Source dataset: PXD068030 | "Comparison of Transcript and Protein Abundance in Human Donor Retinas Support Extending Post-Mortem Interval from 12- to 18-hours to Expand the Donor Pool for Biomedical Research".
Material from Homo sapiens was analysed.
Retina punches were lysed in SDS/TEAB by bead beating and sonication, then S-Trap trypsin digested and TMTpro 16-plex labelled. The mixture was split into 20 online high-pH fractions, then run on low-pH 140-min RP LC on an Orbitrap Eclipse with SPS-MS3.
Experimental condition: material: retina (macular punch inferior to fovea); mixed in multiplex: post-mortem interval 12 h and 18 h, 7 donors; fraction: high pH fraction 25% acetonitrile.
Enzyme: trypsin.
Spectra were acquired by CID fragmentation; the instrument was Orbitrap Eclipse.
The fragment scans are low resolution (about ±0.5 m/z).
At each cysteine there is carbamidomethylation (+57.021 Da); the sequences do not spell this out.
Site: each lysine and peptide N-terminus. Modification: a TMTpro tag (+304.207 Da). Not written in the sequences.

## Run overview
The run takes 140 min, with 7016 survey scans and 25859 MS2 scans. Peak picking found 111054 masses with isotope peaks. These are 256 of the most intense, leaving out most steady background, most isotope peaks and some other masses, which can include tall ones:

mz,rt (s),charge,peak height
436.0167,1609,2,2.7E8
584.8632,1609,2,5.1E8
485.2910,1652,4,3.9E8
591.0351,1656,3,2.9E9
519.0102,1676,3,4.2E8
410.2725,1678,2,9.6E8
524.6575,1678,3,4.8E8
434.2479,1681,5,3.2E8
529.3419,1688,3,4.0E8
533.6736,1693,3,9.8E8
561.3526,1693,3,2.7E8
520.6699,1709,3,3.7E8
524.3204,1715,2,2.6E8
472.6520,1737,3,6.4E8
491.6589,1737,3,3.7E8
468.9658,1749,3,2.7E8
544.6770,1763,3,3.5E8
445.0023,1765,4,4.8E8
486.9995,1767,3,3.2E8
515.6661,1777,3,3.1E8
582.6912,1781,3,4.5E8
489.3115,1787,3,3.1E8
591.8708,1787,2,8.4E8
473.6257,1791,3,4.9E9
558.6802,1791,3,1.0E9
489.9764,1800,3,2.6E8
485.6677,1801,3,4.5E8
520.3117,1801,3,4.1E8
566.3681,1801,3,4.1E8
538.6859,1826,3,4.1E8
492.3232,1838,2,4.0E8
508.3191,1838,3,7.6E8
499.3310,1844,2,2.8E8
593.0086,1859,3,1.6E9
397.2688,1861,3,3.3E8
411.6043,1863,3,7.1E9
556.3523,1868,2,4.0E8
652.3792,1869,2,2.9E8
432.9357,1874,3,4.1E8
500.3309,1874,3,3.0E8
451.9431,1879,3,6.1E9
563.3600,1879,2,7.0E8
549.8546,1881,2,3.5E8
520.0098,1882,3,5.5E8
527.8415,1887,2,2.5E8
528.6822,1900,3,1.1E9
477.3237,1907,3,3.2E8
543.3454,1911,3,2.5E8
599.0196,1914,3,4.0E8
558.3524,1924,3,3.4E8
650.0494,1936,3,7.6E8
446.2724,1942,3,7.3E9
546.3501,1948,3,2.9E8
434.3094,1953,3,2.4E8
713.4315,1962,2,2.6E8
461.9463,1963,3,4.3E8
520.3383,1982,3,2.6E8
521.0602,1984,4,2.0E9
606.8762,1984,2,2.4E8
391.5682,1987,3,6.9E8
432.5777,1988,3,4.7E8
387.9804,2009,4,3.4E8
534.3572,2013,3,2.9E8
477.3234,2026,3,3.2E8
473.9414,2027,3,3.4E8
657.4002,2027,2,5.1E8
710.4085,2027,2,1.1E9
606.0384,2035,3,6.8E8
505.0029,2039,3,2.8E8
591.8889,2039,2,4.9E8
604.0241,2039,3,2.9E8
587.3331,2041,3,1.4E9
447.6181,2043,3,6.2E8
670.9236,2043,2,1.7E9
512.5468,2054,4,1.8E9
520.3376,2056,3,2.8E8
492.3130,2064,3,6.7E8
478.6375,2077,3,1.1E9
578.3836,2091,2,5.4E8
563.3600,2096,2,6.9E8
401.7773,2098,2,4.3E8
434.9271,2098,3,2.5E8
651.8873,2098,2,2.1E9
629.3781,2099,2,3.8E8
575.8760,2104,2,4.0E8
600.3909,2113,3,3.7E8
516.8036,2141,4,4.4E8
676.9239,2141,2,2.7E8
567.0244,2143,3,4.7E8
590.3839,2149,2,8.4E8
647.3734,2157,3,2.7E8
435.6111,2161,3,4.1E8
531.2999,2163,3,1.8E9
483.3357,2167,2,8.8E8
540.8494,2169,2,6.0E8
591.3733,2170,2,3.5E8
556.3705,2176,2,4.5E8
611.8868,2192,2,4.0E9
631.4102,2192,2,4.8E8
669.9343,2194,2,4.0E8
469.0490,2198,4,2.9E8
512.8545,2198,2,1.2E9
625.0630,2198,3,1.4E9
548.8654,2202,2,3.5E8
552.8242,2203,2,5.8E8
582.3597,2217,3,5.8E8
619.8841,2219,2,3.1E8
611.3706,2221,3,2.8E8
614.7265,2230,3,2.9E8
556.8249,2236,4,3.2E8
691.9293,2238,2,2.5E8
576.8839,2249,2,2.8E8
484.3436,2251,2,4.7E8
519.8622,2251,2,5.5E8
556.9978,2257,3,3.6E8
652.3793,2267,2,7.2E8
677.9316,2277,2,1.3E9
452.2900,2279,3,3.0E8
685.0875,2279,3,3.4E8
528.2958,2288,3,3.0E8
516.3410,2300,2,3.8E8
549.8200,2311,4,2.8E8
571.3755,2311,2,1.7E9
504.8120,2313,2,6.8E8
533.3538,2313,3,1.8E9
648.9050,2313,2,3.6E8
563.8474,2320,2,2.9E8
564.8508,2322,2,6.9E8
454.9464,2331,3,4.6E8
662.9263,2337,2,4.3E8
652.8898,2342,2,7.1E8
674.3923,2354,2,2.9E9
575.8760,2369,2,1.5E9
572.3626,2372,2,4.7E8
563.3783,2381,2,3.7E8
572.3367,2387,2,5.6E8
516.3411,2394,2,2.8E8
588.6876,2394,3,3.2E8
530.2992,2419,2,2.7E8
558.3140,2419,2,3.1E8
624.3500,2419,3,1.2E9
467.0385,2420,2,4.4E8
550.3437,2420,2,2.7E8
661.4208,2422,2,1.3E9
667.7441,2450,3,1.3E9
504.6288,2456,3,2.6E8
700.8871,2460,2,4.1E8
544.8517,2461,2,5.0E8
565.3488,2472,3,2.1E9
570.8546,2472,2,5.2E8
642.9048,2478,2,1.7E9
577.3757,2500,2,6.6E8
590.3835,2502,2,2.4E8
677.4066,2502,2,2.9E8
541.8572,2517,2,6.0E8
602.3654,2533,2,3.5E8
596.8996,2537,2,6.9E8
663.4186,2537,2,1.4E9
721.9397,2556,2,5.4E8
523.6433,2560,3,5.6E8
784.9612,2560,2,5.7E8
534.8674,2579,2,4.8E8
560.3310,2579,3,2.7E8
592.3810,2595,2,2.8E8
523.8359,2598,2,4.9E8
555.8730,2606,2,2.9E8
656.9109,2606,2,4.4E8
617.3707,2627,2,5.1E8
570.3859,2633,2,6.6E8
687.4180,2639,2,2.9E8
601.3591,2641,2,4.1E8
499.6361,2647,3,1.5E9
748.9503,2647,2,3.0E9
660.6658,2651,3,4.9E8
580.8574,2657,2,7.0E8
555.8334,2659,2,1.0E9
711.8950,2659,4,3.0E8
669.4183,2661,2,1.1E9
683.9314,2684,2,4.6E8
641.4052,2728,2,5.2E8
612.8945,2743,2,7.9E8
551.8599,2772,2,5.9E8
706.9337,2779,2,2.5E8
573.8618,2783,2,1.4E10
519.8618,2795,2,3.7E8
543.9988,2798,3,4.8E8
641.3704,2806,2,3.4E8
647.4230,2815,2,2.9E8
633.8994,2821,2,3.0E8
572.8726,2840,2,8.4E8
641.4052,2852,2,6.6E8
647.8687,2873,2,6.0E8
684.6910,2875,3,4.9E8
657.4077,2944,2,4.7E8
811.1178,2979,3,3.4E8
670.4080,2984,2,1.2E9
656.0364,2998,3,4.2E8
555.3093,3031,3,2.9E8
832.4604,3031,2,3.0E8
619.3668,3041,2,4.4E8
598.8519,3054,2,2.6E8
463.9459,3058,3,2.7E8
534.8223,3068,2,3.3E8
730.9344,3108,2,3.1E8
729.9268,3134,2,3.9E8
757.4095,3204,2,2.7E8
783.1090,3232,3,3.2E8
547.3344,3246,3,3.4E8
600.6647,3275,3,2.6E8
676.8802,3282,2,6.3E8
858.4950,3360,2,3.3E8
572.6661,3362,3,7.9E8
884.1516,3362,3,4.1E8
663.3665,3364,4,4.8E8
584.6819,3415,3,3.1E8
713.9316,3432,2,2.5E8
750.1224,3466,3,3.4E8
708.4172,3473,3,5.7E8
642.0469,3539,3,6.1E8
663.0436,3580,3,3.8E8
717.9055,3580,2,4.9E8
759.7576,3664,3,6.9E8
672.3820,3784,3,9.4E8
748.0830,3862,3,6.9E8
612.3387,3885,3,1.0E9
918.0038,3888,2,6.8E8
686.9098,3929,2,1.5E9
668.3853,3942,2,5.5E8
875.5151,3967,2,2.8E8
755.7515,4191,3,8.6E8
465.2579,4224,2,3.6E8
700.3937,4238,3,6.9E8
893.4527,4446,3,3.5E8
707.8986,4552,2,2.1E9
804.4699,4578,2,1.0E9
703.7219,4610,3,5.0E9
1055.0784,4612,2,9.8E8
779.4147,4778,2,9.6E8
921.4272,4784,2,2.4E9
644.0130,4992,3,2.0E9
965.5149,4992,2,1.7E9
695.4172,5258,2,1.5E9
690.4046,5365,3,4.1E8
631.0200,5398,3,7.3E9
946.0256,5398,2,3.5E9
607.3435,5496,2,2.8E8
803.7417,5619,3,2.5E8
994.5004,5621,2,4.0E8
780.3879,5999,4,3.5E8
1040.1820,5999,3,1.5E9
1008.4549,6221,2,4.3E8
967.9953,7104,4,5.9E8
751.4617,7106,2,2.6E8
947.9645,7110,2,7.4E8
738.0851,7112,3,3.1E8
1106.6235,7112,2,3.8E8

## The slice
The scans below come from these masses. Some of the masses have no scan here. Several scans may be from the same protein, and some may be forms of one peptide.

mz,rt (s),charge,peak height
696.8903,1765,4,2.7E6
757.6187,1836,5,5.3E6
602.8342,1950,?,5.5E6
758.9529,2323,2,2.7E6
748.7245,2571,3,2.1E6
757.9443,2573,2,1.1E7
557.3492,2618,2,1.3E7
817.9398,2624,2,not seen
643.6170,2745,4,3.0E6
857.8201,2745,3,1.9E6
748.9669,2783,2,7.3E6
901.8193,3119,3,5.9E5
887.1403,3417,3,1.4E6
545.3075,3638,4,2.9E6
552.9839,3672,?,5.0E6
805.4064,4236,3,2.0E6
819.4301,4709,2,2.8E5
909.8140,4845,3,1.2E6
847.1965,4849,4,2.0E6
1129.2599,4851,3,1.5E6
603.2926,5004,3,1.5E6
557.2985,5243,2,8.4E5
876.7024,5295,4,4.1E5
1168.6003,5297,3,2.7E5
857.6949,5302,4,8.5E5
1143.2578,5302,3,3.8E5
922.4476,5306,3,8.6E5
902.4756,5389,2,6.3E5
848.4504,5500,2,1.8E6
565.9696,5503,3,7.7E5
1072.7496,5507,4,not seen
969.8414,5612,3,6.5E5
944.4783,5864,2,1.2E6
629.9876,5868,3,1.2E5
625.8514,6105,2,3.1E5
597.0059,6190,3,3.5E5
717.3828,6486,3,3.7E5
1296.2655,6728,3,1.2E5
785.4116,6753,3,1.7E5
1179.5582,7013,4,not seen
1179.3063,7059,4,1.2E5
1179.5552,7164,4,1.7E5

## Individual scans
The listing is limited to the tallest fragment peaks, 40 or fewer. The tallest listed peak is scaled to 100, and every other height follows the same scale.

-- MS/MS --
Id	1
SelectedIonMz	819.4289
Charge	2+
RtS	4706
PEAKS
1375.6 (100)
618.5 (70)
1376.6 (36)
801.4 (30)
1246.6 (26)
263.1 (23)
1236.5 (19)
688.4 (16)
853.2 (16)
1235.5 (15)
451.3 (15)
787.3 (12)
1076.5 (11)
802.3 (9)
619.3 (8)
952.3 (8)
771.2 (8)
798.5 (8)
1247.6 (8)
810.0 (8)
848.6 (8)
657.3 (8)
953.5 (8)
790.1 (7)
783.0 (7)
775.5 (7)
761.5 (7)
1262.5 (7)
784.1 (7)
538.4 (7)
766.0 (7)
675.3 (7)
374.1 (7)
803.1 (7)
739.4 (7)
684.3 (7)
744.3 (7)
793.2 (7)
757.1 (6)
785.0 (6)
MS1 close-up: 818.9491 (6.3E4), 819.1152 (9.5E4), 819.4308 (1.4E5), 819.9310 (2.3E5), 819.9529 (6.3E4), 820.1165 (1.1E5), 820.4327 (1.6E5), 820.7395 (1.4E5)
Peptide matches:
  APALGGSFAGLEPM(ox) (prob. 50%)
  APALGGSFAGLEP(ox)M (prob. 15%)
  another sequence or form (prob. 35%)
Ion assignments (best match):
1375.6: b12
1376.6: b12 isotope
1246.6: b11
263.1: y2
1076.5: b9
771.2: b6
1247.6: b11 isotope
657.3: b4
1262.5: y13
374.1: y3-H2O

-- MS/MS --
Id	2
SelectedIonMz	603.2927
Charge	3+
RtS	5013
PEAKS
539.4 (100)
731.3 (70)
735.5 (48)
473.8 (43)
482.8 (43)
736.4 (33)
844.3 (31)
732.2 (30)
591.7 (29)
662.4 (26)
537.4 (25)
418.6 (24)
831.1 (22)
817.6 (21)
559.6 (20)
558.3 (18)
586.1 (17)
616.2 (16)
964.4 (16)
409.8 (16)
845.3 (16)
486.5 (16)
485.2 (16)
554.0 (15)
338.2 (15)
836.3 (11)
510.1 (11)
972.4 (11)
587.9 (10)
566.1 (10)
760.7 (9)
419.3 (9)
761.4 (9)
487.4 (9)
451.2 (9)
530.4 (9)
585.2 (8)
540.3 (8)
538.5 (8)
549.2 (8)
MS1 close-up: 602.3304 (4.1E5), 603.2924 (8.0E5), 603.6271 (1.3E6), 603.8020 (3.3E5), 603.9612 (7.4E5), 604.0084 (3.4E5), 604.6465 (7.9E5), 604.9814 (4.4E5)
Peptide matches:
  DEWTQLDMFYR (prob. 99%)
Ion assignments:
539.4: b6(2+)
731.3: y5
735.5: b3 or b9(2+)
473.8: b5-H2O(2+)
482.8: b5(2+)
844.3: y6
732.2: y5 isotope
662.4: b8(2+)
537.4: y8(2+)
817.6: b10(2+)
616.2: y4
964.4: b5
845.3: y6 isotope
485.2: y3
338.2: y2
836.3: b4
972.4: y7
587.9: b7-H2O(2+)
530.4: b6-H2O(2+)
549.2: b2

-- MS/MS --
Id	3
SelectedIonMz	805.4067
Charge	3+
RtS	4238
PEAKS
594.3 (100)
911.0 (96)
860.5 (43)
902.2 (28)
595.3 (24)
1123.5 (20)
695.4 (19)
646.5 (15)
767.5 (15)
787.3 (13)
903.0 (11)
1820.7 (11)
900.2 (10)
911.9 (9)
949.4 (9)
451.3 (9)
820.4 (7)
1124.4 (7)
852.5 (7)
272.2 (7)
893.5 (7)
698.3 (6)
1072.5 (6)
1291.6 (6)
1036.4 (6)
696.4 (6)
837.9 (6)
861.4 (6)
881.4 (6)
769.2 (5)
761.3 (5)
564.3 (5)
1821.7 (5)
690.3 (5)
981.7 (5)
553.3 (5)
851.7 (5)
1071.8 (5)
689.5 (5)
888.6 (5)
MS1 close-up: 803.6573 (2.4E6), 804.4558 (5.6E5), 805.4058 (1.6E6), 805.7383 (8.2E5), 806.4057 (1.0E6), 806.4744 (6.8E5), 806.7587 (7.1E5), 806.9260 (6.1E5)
Peptide matches:
  EWSLESSPAQNWTPPQPR (prob. 99%)
Ion assignments:
594.3: y5
911.0: b13(2+)
860.5: b12(2+)
902.2: b13-H2O(2+)
595.3: y5 isotope
1123.5: y9 or b7
695.4: y6
646.5: y11(2+) or b9(2+)
767.5: b11(2+)
1820.7: b13
949.4: b5
820.4: b4
272.2: y2
1036.4: b6
696.4: y6 isotope
881.4: y7
1821.7: b13 isotope
553.3: y9-H2O(2+)

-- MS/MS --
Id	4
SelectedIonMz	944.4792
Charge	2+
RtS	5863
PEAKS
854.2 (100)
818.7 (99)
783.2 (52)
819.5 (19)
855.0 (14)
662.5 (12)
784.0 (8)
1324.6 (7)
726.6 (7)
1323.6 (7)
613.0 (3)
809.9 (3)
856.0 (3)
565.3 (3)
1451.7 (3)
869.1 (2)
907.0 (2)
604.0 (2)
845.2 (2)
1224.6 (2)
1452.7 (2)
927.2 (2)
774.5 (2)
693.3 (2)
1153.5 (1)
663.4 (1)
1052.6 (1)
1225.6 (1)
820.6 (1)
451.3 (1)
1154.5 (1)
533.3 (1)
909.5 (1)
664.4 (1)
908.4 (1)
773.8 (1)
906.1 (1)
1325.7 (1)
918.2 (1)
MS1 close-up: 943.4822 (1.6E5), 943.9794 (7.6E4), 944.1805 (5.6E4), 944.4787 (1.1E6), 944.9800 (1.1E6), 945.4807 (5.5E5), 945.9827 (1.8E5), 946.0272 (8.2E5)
Peptide matches:
  LDCPFDTAVQLAAY (prob. 99%)
Ion assignments:
1323.6: b9
565.3: y5
1451.7: b10
1224.6: b8
693.3: b3
1225.6: b8 isotope
533.3: b2

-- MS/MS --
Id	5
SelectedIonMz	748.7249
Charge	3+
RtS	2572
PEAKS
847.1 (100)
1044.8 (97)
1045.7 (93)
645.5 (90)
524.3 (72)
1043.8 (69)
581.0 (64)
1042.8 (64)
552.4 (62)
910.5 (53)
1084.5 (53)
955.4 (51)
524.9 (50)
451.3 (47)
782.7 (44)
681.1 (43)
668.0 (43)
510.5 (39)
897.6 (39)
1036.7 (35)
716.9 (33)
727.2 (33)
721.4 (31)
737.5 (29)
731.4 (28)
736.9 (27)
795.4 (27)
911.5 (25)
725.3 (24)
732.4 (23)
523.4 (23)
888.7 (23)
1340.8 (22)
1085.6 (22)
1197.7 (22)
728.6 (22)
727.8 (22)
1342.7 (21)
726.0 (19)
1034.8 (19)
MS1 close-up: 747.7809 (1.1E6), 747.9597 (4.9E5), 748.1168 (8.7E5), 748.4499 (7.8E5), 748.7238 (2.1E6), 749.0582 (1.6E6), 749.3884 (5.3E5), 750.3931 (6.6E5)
Peptide matches:
  SIQNYHLECNETK (prob. 99%)
Ion assignments:
847.1: b11(2+)
645.5: b8(2+)
524.3: b6(2+)
581.0: b7(2+)
552.4: y2
910.5: b5
1084.5: y6
955.4: y5
451.3: y1
782.7: b10(2+)
668.0: y8(2+)
897.6: b12(2+)
795.4: y4
911.5: b5 isotope
725.3: b9(2+)
888.7: b12-H2O(2+)
1085.6: y6 isotope
1197.7: y7

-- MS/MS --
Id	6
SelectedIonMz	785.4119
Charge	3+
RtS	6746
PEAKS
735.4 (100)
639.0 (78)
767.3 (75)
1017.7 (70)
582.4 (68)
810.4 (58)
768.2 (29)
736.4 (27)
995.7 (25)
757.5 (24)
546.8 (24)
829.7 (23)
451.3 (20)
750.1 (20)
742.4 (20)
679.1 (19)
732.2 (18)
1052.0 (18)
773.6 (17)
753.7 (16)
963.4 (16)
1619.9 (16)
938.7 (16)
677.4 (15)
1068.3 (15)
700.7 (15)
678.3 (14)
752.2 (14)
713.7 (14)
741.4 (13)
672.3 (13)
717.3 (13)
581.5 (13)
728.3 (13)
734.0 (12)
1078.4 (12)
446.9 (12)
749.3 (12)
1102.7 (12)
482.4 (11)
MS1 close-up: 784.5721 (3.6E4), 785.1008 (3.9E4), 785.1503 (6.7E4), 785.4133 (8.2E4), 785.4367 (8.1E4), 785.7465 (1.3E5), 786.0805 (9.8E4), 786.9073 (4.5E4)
Peptide matches:
  QFLQAAEAIDDIPFGITSN (prob. 60%)
  another sequence or form (prob. 40%)
Ion assignments:
735.4: y7
639.0: b9(2+)
1017.7: b16(2+)
582.4: b8(2+)
810.4: b12(2+)
736.4: y7 isotope
546.8: b7(2+)
753.7: b11(2+)
963.4: y9 or b6
1619.9: b12
1068.3: b17(2+)
717.3: y7-H2O
1078.4: y10
446.9: b5(2+)
1102.7: b18-H2O(2+)

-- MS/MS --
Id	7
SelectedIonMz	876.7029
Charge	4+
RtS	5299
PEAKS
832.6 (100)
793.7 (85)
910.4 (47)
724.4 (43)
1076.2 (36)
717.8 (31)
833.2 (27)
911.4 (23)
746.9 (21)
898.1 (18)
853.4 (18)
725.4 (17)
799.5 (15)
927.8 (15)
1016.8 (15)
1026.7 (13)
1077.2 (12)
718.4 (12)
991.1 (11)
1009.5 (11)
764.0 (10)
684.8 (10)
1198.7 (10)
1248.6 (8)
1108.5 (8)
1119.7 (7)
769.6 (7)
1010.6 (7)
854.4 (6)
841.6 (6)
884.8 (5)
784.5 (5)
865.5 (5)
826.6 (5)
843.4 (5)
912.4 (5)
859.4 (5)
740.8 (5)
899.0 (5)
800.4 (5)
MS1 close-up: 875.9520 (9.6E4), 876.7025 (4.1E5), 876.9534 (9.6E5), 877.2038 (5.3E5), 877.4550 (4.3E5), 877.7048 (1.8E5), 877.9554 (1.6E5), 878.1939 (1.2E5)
Peptide matches:
  ILTVEDHYYEGGIGEAVSSAVVGEPGITVTH (prob. 90%)
Ion assignments:
832.6: a5 or b12-H2O(2+)
910.4: y9
724.4: y7
1076.2: b17(2+)
911.4: y9 isotope
898.1: b13(2+)
853.4: y8
725.4: y7 isotope
1026.7: b16(2+)
991.1: b15(2+)
1009.5: y10
1198.7: b20(2+)
1248.6: y13-H2O or b21(2+)
1108.5: y11
1119.7: b18(2+)
1010.6: y10 isotope
854.4: y8 isotope
841.6: b12(2+)
784.5: b10(2+)

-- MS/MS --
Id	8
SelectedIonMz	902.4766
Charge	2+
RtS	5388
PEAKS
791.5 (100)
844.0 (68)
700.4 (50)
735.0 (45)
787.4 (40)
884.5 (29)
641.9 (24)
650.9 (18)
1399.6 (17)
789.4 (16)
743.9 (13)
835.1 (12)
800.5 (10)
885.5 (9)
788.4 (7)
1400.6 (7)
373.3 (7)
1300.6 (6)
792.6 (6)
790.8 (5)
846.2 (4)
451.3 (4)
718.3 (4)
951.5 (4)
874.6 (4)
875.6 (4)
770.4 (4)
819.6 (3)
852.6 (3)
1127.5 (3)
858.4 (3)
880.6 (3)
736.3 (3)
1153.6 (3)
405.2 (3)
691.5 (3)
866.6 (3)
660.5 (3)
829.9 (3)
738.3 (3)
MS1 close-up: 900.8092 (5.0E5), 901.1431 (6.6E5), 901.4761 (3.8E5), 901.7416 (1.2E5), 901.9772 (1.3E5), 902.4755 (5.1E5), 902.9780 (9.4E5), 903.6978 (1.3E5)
Peptide matches:
  NIQQYN(deam)SFVSLSV (prob. 85%)
  another sequence or form (prob. 15%)
Ion assignments:
1399.6: b9
1400.6: b9 isotope
1300.6: b8
951.5: b5
770.4: b4-H2O
1127.5: y10-NH3
1153.6: b7
405.2: y4
660.5: b3
738.3: y7

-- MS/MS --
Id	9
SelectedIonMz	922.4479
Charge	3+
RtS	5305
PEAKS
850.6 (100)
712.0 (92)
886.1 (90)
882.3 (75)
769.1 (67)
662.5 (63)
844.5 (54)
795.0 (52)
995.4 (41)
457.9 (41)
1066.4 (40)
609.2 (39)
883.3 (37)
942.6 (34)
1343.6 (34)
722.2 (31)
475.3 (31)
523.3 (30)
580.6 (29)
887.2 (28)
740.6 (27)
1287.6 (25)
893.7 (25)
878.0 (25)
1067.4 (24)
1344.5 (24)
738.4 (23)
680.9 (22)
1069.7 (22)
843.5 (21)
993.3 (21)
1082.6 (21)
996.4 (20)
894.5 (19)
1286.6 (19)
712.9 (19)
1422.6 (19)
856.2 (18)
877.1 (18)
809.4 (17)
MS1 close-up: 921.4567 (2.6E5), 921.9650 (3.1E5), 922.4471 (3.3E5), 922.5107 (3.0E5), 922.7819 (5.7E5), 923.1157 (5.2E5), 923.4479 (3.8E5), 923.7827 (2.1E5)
Peptide matches:
  AVPEAAAMDYVGGYALCLDM(ox)TAR (prob. 90%)
Ion assignments:
850.6: b14(2+)
712.0: b11(2+)
886.1: b15(2+)
882.3: y7
769.1: b13(2+)
662.5: b10(2+)
995.4: y8
457.9: b7(2+)
1066.4: y9
609.2: y5
883.3: y7 isotope
942.6: b16(2+)
1343.6: y12
722.2: y6
475.3: b2
523.3: b8(2+)
740.6: b12(2+)
1287.6: b22-H2O(2+) or b22-NH3(2+)
1067.4: y9 isotope
1344.5: y12 isotope
843.5: b6
996.4: y8 isotope
1286.6: y11
1422.6: b11
877.1: b15-H2O(2+)

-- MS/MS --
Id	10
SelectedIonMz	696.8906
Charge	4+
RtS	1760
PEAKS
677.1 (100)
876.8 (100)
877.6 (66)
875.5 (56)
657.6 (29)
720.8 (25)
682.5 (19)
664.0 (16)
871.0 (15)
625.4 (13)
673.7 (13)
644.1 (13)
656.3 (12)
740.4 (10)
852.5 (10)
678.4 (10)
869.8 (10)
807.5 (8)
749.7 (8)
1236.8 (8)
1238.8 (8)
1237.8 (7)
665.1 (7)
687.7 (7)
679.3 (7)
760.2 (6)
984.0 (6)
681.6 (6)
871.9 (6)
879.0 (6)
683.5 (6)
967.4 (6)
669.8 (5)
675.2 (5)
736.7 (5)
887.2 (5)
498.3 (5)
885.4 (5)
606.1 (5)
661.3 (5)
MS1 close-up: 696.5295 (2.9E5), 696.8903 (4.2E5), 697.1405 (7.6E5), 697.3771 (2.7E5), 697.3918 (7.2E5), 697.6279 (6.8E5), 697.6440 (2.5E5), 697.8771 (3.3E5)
Peptide matches:
  KEESETAN(deam)KNDSSK (prob. 45%)
  KEESETANKN(deam)DSSK (prob. 5%)
  another sequence or form (prob. 50%)
Ion assignments (best match):
720.8: b11(3+)
682.5: b10(3+)
625.4: y3
644.1: y6(2+)
740.4: y4
498.3: b3(2+)

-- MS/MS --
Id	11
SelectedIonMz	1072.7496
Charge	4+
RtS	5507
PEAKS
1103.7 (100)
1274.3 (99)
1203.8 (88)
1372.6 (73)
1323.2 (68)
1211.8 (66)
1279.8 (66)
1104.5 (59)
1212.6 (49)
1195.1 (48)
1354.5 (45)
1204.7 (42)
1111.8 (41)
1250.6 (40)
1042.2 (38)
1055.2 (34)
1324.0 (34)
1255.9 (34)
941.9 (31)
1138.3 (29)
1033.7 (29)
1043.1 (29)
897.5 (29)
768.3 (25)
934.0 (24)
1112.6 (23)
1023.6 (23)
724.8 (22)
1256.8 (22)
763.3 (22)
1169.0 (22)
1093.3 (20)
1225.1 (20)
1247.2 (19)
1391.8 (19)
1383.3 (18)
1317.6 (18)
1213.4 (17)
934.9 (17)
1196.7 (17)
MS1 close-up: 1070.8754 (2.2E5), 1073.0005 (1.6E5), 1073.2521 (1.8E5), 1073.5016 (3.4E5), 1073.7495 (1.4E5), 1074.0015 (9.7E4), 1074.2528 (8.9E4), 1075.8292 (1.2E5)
Peptide matches:
  MAAISESNINLCGSHCGVSIGEDGPSQMALEDLAM(ox)FR (prob. 55%)
  another sequence or form (prob. 45%)
Ion assignments:
1103.7: b18(2+)
1203.8: b20(2+)
1354.5: b23(2+)
1042.2: y19(2+)
1138.3: b19-H2O(2+)
897.5: y7
768.3: y6
1317.6: b10-H2O

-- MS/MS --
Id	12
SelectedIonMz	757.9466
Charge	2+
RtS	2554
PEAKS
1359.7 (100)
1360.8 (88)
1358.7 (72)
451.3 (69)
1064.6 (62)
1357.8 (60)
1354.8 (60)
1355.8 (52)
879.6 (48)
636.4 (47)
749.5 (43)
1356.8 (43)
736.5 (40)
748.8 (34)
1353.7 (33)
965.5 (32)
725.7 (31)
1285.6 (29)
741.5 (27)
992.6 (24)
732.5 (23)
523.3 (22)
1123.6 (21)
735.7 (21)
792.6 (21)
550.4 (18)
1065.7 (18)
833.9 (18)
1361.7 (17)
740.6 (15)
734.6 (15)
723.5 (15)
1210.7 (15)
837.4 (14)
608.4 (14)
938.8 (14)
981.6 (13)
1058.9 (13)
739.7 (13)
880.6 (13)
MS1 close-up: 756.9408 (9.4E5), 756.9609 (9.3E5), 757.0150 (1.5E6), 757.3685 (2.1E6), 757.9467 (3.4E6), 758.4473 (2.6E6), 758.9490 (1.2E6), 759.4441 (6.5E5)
Peptide matches:
  SMISNQVK (prob. 99%)
Ion assignments:
451.3: y1
1064.6: b7
879.6: y5
636.4: b3
748.8: precursor-H2O(2+)
965.5: b6
992.6: y6
523.3: b2
1123.6: y7
792.6: y4
550.4: y2
1065.7: b7 isotope
723.5: b4
837.4: b5
608.4: a3
880.6: y5 isotope

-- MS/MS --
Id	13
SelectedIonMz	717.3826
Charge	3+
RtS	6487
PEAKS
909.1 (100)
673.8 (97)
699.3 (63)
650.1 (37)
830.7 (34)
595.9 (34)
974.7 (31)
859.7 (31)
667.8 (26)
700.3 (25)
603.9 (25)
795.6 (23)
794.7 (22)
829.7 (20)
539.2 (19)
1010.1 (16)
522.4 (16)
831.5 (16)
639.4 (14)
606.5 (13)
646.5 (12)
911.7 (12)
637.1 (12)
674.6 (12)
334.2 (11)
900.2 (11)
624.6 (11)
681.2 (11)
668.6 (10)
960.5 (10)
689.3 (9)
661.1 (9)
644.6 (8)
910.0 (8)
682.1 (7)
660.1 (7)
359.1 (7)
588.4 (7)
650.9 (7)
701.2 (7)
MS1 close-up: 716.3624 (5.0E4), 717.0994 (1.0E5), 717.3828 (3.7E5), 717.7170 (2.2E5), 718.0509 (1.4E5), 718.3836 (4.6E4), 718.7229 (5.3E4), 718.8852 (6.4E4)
Peptide matches:
  VIESTQDLGNDLAGVMAL (prob. 60%)
  another sequence or form (prob. 40%)
Ion assignments:
909.1: b15(2+)
830.7: b13(2+)
595.9: b8(2+)
974.7: b16(2+)
859.7: b14(2+)
795.6: b12(2+)
1010.1: b17(2+)
646.5: b3
334.2: y3
900.2: b15-H2O(2+)
624.6: b9(2+)
960.5: y10

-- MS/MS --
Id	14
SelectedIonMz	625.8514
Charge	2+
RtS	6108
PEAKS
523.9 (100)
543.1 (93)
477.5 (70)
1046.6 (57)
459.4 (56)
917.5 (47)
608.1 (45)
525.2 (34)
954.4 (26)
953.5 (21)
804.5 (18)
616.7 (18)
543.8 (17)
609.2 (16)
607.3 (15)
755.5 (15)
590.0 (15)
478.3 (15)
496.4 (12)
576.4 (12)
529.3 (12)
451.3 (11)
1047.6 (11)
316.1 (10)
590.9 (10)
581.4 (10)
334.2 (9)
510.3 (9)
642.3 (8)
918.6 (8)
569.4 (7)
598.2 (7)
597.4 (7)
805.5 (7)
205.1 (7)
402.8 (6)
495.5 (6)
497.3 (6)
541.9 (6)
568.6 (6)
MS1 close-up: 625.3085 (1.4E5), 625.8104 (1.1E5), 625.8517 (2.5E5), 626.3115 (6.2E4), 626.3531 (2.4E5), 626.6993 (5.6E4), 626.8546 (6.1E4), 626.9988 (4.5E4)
Peptide matches:
  LASDLLEW (prob. 98%)
Ion assignments:
1046.6: b7
917.5: b6
804.5: b5
616.7: precursor-H2O(2+)
576.4: b3
1047.6: b7 isotope
316.1: y2-H2O
334.2: y2
918.6: b6 isotope
805.5: b5 isotope
205.1: y1

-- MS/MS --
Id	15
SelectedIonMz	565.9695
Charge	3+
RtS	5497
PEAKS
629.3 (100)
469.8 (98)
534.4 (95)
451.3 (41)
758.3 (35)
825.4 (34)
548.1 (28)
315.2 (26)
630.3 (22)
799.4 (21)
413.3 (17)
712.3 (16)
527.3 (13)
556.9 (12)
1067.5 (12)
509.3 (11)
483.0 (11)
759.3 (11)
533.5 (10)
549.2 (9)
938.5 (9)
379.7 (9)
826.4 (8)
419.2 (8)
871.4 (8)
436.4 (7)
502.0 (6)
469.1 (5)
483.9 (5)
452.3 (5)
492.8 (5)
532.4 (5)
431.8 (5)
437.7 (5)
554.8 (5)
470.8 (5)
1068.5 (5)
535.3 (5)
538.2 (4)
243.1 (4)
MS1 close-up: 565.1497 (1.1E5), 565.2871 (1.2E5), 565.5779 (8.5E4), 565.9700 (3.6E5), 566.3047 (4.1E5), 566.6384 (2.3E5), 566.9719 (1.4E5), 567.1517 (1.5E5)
Peptide matches:
  FMELLEPLN(deam)ER (prob. 85%)
  another sequence or form (prob. 15%)
Ion assignments:
629.3: y5
469.8: b5(2+)
534.4: b6(2+)
758.3: y6
825.4: b4
315.2: y5(2+)
630.3: y5 isotope
413.3: b4(2+)
712.3: b3
1067.5: b6
759.3: y6 isotope
938.5: b5
379.7: y6(2+)
826.4: b4 isotope
419.2: y3
871.4: y7
436.4: y7(2+)
452.3: b1
492.8: y8(2+)
532.4: y4
1068.5: b6 isotope

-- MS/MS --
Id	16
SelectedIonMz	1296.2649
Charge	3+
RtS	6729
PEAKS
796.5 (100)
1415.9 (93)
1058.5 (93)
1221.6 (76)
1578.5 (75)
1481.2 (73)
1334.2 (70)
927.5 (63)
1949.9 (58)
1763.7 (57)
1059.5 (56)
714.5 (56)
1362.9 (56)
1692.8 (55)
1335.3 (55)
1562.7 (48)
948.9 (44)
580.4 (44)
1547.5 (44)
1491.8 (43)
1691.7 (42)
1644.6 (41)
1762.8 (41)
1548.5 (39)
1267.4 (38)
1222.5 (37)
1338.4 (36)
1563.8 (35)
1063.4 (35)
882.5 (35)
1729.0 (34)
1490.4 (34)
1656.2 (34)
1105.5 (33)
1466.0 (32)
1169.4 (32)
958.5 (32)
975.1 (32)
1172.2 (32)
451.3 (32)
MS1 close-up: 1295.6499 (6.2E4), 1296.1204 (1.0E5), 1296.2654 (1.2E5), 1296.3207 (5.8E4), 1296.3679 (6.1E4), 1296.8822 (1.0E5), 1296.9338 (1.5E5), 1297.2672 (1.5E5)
Peptide matches:
  AQQYYFDAAEAEAWMSEQELYMMSEEK (prob. 99%)
Ion assignments:
796.5: y4
1058.5: y6
1221.6: y7
1481.2: b22(2+)
927.5: y5
1059.5: y6 isotope
1562.7: b11
580.4: y2
1491.8: b10
1691.7: b12
1762.8: b13
1222.5: y7 isotope
1563.8: b11 isotope
1063.4: y14(2+)
1105.5: b6
958.5: b5
975.1: b14(2+)
451.3: y1

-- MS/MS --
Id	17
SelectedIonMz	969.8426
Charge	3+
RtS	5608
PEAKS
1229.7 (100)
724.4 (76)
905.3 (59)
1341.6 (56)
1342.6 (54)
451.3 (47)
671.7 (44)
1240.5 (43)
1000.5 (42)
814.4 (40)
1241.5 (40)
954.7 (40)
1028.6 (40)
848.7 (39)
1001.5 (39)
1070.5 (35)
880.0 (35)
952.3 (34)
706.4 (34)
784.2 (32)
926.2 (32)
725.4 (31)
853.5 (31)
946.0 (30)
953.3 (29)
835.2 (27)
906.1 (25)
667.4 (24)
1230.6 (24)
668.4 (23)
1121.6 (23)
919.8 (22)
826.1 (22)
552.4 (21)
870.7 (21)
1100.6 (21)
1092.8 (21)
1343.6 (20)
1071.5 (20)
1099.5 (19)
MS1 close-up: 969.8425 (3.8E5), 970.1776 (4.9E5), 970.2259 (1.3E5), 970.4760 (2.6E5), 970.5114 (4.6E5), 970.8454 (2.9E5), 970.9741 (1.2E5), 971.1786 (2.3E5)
Peptide matches:
  DGN(deam)DYSLGLTPTGVLVFEGDTK (prob. 80%)
  another sequence or form (prob. 20%)
Ion assignments:
724.4: y4
905.3: b15(2+)
1341.6: b10
1342.6: b10 isotope
451.3: y1
1240.5: b9
1000.5: y6
1241.5: b9 isotope
954.7: b16(2+)
848.7: b14(2+)
1070.5: b7
784.2: y12(2+)
725.4: y4 isotope
853.5: y5
667.4: y3
919.8: y15(2+)
552.4: y2
1092.8: b18(2+)
1071.5: b7 isotope
1099.5: y7 or a8

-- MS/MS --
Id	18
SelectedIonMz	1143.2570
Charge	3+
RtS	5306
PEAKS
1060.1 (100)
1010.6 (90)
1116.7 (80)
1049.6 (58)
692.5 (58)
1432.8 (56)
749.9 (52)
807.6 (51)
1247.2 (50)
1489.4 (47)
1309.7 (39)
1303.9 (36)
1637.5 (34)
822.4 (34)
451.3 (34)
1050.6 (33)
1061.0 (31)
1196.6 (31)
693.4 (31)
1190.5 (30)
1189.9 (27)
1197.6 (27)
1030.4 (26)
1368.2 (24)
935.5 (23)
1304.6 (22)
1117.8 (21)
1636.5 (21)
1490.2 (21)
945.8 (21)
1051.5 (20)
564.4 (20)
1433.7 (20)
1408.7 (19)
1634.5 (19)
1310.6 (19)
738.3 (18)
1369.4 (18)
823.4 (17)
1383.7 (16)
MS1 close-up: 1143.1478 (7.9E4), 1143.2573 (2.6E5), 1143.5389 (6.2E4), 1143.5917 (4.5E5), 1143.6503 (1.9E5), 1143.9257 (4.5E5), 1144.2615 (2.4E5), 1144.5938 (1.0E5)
Peptide matches:
  SKDEEADN(deam)DNYEVLFNLEELK (prob. 90%)
  SKDEEADNDN(deam)YEVLFNLEELK (prob. 5%)
Ion assignments (best match):
1060.1: b13(2+)
1010.6: b12(2+)
1116.7: b14(2+)
1049.6: y6
692.5: b7(2+)
1432.8: b19(2+)
749.9: b8(2+)
807.6: b9(2+)
1247.2: b16(2+)
1489.4: b20(2+)
1309.7: y8
1303.9: b17(2+)
822.4: y4
451.3: y1
1050.6: y6 isotope
1196.6: y7
693.4: y3
1190.5: b15(2+)
1368.2: b18(2+)
935.5: y5
945.8: b11(2+)
564.4: y2
1408.7: y9
1310.6: y8 isotope
823.4: y4 isotope
1383.7: b7

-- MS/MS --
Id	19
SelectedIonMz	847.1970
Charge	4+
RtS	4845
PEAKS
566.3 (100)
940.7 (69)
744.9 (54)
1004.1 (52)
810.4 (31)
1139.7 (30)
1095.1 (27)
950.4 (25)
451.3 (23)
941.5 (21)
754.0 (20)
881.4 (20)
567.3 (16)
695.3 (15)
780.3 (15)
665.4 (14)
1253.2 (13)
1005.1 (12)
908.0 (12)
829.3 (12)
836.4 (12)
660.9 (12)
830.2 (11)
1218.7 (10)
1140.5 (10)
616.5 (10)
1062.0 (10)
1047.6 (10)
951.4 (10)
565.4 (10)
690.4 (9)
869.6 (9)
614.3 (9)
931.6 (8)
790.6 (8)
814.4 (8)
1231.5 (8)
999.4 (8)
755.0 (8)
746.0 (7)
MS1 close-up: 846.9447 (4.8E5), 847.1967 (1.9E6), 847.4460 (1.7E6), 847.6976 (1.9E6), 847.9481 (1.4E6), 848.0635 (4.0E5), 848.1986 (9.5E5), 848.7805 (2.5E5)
Peptide matches:
  TSETINPTDGSVICQVSLAQVTDVDK (prob. 90%)
Ion assignments:
566.3: y2
940.7: y14(2+)
1004.1: b16(2+)
810.4: b13(2+)
1139.7: b19(2+)
1095.1: b18-H2O(2+)
950.4: b6
451.3: y1
754.0: b12(2+)
881.4: y5
567.3: y2 isotope
695.3: a4
780.3: y4
665.4: y3
1253.2: b21(2+)
836.4: b5
1218.7: y20(2+)
1062.0: y17(2+)
1047.6: b17(2+) or b7
951.4: b6 isotope
690.4: y10(2+)
931.6: y14-H2O(2+)

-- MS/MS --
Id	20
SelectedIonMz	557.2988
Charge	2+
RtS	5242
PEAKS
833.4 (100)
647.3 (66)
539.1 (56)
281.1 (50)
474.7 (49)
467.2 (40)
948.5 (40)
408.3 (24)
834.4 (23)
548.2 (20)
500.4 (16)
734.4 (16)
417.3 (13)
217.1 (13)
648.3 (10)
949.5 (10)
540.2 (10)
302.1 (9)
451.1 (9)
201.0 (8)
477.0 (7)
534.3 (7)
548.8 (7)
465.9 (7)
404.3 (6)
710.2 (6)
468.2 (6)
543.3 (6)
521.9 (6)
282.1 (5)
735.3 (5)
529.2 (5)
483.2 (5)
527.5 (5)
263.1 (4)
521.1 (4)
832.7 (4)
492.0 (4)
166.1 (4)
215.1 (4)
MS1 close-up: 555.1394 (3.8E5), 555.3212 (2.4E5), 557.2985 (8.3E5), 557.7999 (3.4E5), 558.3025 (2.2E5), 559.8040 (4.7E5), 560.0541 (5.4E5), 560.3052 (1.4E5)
Peptide matches:
  VGWSVDF (prob. 98%)
Ion assignments:
833.4: b5
647.3: b3
281.1: y2
467.2: y4
948.5: b6
834.4: b5 isotope
548.2: precursor-H2O(2+)
734.4: b4
648.3: b3 isotope
949.5: b6 isotope
404.3: b1
710.2: y6
468.2: y4 isotope
735.3: b4 isotope
263.1: y2-H2O
166.1: y1

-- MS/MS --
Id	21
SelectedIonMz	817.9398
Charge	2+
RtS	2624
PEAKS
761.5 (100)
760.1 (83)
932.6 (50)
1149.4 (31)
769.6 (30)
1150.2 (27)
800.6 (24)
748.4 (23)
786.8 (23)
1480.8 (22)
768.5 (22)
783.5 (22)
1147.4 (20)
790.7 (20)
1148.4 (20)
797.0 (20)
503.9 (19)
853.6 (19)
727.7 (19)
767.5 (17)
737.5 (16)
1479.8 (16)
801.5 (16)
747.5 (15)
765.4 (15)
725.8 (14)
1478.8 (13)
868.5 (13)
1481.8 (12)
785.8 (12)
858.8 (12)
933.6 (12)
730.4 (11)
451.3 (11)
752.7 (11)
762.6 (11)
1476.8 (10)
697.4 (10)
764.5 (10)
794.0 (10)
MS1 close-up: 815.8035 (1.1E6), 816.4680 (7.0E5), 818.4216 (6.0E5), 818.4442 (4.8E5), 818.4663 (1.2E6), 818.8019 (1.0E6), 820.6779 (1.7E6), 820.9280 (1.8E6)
Peptide matches:
  YALDCQEK (prob. 85%)
  another sequence or form (prob. 15%)
Ion assignments:
767.5: b4
868.5: y4
451.3: y1

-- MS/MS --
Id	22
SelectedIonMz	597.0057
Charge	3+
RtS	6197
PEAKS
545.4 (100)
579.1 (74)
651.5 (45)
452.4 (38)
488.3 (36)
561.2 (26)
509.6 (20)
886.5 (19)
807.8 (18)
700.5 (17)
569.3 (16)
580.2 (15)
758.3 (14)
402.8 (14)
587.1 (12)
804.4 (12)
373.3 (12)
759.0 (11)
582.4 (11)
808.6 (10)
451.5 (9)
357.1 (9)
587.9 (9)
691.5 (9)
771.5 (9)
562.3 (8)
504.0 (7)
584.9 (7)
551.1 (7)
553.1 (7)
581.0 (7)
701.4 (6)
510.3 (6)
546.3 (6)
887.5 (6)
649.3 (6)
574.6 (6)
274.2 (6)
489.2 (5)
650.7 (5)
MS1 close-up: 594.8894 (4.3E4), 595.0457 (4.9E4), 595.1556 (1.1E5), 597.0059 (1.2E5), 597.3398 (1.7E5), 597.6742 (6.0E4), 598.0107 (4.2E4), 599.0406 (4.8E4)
Peptide matches:
  EGAELVDAVLDVVR (prob. 90%)
Ion assignments:
545.4: b8(2+)
651.5: b10(2+)
452.4: b6(2+)
488.3: y4
886.5: y8
807.8: b13(2+)
700.5: y6
758.3: b12(2+)
402.8: b5(2+)
804.4: b5
373.3: y3
691.5: b4
771.5: y7
701.4: y6 isotope
887.5: y8 isotope
274.2: y2
489.2: y4 isotope

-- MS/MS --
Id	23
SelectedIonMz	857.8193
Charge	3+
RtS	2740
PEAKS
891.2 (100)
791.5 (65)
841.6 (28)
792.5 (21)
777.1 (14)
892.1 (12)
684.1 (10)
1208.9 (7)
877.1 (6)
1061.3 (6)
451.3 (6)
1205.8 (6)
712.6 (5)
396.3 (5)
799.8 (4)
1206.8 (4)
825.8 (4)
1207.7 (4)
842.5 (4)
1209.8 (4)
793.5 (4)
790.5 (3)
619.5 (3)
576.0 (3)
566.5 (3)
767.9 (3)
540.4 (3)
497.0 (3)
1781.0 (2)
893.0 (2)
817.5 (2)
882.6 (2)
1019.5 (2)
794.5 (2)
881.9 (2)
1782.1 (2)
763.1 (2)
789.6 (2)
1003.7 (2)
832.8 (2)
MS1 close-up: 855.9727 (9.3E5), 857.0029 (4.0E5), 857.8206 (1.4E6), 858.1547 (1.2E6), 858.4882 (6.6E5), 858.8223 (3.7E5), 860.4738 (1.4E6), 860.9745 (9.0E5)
Peptide matches:
  KAALSASEGEEVPQDK (prob. 99%)
Ion assignments:
891.2: b12(2+)
791.5: y4
841.6: b11(2+)
792.5: y4 isotope
777.1: b10(2+)
684.1: b8(2+)
1061.3: b15(2+)
451.3: y1
1205.8: y8
712.6: b9(2+)
396.3: y4(2+)
1206.8: y8 isotope
619.5: b7(2+)
576.0: b6(2+)
566.5: y2
540.4: b5(2+)
497.0: b4(2+)
1781.0: b12
1019.5: y6
1782.1: b12 isotope
1003.7: b14(2+)

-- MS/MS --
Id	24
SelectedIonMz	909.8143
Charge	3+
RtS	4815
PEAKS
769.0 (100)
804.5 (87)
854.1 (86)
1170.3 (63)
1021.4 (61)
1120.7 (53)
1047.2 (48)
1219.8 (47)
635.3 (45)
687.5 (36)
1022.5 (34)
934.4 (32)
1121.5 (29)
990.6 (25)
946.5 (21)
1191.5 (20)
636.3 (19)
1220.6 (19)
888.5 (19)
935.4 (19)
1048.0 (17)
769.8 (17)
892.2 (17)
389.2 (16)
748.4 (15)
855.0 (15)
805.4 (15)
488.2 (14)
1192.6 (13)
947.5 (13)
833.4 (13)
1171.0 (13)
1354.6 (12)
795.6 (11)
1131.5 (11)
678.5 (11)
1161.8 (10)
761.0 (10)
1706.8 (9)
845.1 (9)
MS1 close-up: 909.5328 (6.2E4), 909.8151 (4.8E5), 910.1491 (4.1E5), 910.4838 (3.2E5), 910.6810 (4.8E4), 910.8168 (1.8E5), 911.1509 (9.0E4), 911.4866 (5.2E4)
Peptide matches:
  GTIQELGQNQYAVSGEIFVVDR (prob. 99%)
Ion assignments:
769.0: b11(2+)
804.5: b12(2+)
854.1: b13(2+)
1170.3: b19(2+)
1021.4: y9
1120.7: b18(2+)
1047.2: b17(2+)
1219.8: b20(2+)
635.3: y5
687.5: b10(2+)
1022.5: y9 isotope
934.4: y8
990.6: b16(2+)
946.5: b6
1191.5: y11
636.3: y5 isotope
888.5: b14-H2O(2+)
935.4: y8 isotope
389.2: y3
748.4: y6
488.2: y4
1192.6: y11 isotope
947.5: b6 isotope
833.4: b5
1354.6: y12
795.6: b12-H2O(2+)
1131.5: b8
1706.8: b13 or y15-H2O
845.1: b13-H2O(2+)

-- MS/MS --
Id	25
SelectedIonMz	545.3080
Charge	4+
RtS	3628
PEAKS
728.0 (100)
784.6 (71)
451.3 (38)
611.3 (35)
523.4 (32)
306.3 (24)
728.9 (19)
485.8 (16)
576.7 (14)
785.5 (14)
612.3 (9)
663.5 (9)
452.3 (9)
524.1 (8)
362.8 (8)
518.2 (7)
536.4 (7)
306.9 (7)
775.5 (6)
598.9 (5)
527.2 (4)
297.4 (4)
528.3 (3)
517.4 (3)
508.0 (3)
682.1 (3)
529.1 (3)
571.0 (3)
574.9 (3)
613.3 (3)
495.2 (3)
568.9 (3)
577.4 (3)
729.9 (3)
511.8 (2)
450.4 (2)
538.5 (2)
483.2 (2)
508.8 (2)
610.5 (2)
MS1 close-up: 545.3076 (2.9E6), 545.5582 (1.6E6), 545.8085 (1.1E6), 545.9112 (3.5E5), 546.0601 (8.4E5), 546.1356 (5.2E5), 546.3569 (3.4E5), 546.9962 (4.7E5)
Peptide matches:
  AIIVDGHSVEELCK (prob. 80%)
  another sequence or form (prob. 20%)
Ion assignments:
728.0: b11(2+)
784.6: b12(2+)
451.3: y1
611.3: y2
306.3: y2(2+)
612.3: y2 isotope
663.5: b10(2+)
452.3: y1 isotope
598.9: b9(2+)
682.1: y9(2+)

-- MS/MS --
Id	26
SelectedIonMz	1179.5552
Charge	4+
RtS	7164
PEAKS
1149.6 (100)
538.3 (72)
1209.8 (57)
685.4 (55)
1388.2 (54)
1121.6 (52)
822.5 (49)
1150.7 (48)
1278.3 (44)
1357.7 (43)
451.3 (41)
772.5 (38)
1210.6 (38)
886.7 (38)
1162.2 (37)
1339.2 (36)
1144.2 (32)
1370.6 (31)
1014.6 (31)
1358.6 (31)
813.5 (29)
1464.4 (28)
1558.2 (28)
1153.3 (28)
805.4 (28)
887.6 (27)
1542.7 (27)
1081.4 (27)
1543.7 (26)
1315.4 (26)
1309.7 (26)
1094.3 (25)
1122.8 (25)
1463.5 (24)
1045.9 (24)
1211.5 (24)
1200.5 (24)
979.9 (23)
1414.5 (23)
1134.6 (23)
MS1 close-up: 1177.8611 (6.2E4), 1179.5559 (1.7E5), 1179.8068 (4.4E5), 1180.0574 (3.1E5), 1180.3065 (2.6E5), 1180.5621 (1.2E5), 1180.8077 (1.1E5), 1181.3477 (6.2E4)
Peptide matches:
  AEN(deam)GQFEEFGQTFGENDVIGCFANFETEEVELSFSK (prob. 80%)
  another sequence or form (prob. 20%)
Ion assignments:
1149.6: y17(2+)
538.3: y2
1209.8: b19(2+)
685.4: y3
822.5: b12(2+)
1357.7: b9
451.3: y1
772.5: y4
1144.2: b18-H2O(2+)
1370.6: y21(2+)
1014.6: y6
1358.6: b9 isotope
1558.2: b25(2+)
1153.3: b18(2+)
805.4: b5
1542.7: b11
1081.4: b7
1543.7: b11 isotope
1463.5: y23(2+)
1045.9: b16(2+)
1200.5: b19-H2O(2+)

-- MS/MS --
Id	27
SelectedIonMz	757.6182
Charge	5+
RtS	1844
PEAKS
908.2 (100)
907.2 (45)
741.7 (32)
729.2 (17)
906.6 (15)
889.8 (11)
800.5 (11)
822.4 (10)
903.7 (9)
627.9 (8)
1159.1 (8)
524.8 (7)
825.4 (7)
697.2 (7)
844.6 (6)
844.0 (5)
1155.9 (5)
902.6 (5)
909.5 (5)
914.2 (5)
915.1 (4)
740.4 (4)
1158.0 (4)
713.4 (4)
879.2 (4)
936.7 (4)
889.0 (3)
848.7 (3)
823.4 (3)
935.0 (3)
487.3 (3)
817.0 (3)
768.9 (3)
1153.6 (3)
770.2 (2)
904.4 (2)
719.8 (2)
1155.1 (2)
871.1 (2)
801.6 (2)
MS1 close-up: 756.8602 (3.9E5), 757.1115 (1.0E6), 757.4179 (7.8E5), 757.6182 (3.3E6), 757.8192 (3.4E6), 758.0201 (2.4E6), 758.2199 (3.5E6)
Peptide matches:
  SEGEDKPQSEGKPASQAKPESQPR (prob. 90%)
Ion assignments:
729.2: b12(3+)
800.5: y12(2+)
822.4: b5
713.4: y6
823.4: b5 isotope
487.3: y4

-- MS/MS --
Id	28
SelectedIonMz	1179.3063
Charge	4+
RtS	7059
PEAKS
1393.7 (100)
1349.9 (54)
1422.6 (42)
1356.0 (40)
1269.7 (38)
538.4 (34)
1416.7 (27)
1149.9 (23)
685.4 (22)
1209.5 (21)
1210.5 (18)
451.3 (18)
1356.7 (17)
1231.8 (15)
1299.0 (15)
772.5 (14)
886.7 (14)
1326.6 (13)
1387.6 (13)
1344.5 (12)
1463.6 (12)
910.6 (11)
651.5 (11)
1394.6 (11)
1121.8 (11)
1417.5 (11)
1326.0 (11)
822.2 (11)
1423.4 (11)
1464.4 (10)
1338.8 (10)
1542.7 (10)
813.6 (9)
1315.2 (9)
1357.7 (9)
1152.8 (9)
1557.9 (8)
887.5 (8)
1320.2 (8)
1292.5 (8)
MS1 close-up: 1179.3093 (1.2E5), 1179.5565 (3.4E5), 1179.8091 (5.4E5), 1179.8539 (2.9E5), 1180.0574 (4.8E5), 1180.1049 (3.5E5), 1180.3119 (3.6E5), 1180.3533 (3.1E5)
Peptide matches:
  AENGQFEEFGQTFGENDVIGCFANFETEEVELSFSK (prob. 60%)
  another sequence or form (prob. 40%)
Ion assignments:
538.4: y2
685.4: y3
1209.5: b8
1210.5: b8 isotope
451.3: y1
1356.7: b9
772.5: y4
1463.6: y23(2+)
1357.7: b9 isotope
1152.8: b18(2+)

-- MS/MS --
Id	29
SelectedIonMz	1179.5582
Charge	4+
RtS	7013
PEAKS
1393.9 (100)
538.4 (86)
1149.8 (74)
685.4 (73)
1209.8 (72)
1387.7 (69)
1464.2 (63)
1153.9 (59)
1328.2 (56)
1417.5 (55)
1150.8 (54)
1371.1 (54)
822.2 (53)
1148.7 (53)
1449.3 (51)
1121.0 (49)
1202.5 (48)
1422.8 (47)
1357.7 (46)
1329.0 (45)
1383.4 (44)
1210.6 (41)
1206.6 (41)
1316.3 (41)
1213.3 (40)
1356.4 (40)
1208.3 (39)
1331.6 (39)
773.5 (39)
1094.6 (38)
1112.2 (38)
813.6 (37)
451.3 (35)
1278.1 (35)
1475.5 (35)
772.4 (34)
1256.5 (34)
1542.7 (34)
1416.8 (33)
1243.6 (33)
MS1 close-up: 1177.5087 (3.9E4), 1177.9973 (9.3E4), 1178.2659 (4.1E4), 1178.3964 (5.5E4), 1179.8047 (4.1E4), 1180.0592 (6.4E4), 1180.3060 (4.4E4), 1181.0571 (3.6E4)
Peptide matches:
  AENGQFEEFGQTFGENDVIGCFANFETEEVELSFSK as its M+1 isotope (prob. 60%)
  AEN(deam)GQFEEFGQTFGENDVIGCFANFETEEVELSFSK (prob. 20%)
  another sequence or form (prob. 20%)
Ion assignments (best match):
538.4: y2
1149.8: y17(2+)
685.4: y3
1206.6: y18(2+)
451.3: y1
772.4: y4

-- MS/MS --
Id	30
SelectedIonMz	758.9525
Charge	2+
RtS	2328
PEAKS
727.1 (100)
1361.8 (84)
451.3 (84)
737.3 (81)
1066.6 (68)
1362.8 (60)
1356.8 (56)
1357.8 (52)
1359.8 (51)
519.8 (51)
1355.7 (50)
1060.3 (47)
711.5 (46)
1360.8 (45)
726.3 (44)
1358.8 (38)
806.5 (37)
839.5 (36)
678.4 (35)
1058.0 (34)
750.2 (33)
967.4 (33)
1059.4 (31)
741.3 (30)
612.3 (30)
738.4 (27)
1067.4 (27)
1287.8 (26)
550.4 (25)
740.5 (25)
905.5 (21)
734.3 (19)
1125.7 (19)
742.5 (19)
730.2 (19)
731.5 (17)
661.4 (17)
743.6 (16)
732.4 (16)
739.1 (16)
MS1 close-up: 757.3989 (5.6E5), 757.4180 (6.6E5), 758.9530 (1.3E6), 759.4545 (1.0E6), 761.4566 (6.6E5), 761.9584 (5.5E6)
Peptide matches:
  SGYVQQVK (prob. 99%)
Ion assignments:
451.3: y1
1066.6: b7
711.5: b4
806.5: y4
839.5: b5
678.4: y3
750.2: precursor-H2O(2+)
967.4: b6
612.3: b3
1067.4: b7 isotope
550.4: y2
905.5: y5
1125.7: y7
661.4: y3-NH3

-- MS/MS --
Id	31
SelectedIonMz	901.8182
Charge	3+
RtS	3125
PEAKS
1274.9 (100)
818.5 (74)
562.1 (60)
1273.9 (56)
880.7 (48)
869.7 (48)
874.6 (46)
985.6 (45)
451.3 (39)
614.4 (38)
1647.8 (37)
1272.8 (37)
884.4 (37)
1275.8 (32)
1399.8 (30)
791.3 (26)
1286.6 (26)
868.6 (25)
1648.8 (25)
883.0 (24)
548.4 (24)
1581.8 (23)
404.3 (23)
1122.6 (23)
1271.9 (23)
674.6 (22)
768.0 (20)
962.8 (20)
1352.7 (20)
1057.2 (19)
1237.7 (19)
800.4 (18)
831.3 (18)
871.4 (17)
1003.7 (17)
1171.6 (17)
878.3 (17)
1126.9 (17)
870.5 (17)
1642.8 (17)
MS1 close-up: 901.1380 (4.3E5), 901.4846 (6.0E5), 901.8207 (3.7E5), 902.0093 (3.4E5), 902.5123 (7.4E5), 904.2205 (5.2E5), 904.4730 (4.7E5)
Peptide matches: unknown

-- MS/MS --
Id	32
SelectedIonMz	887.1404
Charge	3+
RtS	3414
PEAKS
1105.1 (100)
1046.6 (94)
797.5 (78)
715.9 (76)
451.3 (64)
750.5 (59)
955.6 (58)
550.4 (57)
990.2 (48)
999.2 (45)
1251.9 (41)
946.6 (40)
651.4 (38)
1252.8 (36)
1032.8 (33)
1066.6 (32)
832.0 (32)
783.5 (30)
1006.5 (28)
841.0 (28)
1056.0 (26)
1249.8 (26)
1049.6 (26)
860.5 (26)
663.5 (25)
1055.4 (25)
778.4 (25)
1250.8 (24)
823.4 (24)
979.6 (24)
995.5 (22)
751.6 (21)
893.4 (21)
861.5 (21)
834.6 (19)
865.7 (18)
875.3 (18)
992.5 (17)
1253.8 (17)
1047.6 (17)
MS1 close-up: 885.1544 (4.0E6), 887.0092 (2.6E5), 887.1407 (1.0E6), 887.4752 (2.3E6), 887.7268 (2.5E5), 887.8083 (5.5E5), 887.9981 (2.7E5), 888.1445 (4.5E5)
Peptide matches:
  IVSSSDVGHDEYSTQSLVK (prob. 99%)
Ion assignments:
1105.1: b18(2+)
1046.6: b17-H2O(2+)
797.5: b12(2+)
715.9: b11(2+)
451.3: y1
750.5: y4
955.6: b15(2+)
550.4: y2
990.2: b16-H2O(2+)
999.2: b16(2+)
946.6: b15-H2O(2+)
651.4: b10(2+)
1066.6: y7
832.0: b13-H2O(2+)
841.0: b13(2+)
1056.0: b17(2+)
1049.6: b8
860.5: y5-H2O
663.5: y3
778.4: b5
979.6: y6
751.6: y4 isotope
893.4: b6
834.6: y12(2+)
992.5: b7

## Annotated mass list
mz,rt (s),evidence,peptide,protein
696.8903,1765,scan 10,KEESETAN(deam)KNDSSK (only a guess),"TOP2B, if the peptide is right"
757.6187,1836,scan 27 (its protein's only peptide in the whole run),SEGEDKPQSEGKPASQAKPESQPR,TCEAL5 (rests on one peptide)
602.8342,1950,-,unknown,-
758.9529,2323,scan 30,SGYVQQVK,FH
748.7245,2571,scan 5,SIQNYHLECNETK,SPTBN1
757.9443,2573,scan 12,SMISNQVK,CPLX4
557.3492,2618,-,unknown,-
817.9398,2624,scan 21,YALDCQEK,RGS9
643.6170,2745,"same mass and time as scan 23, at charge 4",KAALSASEGEEVPQDK,AIFM1
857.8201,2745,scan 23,KAALSASEGEEVPQDK,AIFM1
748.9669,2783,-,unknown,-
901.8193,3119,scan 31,unknown,-
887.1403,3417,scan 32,IVSSSDVGHDEYSTQSLVK,SPTBN1
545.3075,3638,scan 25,AIIVDGHSVEELCK (uncertain),"TKT, if the peptide is right"
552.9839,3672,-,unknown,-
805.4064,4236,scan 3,EWSLESSPAQNWTPPQPR,ARFGAP1
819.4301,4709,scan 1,APALGGSFAGLEPM(ox) (uncertain),"ACOT1 (or a close relative), if the peptide is right"
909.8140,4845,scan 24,GTIQELGQNQYAVSGEIFVVDR,TOP2B
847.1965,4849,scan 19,TSETINPTDGSVICQVSLAQVTDVDK,ALDH1L1
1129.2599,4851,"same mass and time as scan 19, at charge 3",TSETINPTDGSVICQVSLAQVTDVDK,ALDH1L1
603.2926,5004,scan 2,DEWTQLDMFYR,AASDHPPT
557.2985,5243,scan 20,VGWSVDF,HNRNPUL2
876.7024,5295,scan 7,ILTVEDHYYEGGIGEAVSSAVVGEPGITVTH,TKT
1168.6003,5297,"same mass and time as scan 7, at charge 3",ILTVEDHYYEGGIGEAVSSAVVGEPGITVTH,TKT
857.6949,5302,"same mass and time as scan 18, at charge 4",SKDEEADN(deam)DNYEVLFNLEELK (site uncertain),PREPL
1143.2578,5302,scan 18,SKDEEADN(deam)DNYEVLFNLEELK (site uncertain),PREPL
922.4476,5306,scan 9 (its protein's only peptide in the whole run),AVPEAAAMDYVGGYALCLDM(ox)TAR,FAHD1 (rests on one peptide)
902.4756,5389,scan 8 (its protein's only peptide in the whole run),NIQQYN(deam)SFVSLSV,PRKAR1A (rests on one peptide)
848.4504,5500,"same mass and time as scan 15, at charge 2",FMELLEPLN(deam)ER,SPTBN1
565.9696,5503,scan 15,FMELLEPLN(deam)ER,SPTBN1
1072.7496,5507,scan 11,MAAISESNINLCGSHCGVSIGEDGPSQMALEDLAM(ox)FR (uncertain),"TKT, if the peptide is right"
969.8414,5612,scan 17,DGN(deam)DYSLGLTPTGVLVFEGDTK (uncertain),"EPB41L5, if the peptide is right"
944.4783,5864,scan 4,LDCPFDTAVQLAAY,EPB41L5
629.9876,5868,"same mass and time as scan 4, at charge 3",LDCPFDTAVQLAAY,EPB41L5
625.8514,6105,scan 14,LASDLLEW,SPTBN1 (or a close relative)
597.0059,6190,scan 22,EGAELVDAVLDVVR,TUBB4A (or a close relative)
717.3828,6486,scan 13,VIESTQDLGNDLAGVMAL (uncertain),"SPTBN1, if the peptide is right"
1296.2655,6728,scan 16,AQQYYFDAAEAEAWMSEQELYMMSEEK,SPTBN1
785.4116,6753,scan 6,QFLQAAEAIDDIPFGITSN (uncertain),"P4HB, if the peptide is right"
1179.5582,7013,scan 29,AENGQFEEFGQTFGENDVIGCFANFETEEVELSFSK as its M+1 isotope (uncertain),"HNRNPUL2, if the peptide is right"
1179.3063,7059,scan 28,AENGQFEEFGQTFGENDVIGCFANFETEEVELSFSK (uncertain),"HNRNPUL2, if the peptide is right"
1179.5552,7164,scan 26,AEN(deam)GQFEEFGQTFGENDVIGCFANFETEEVELSFSK (uncertain),"HNRNPUL2, if the peptide is right"

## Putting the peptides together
- Scans 5, 14, 15, 16 and 32: 5 peptides of Spectrin beta chain, non-erythrocytic 1 (SPTBN1, Q01082). These scans cover residues 310-317, 766-784, 956-968, 1467-1477 and 1594-1620 of its 2364 residues. 1 of the peptides could also come from a close relative. Scan 13 may belong here too.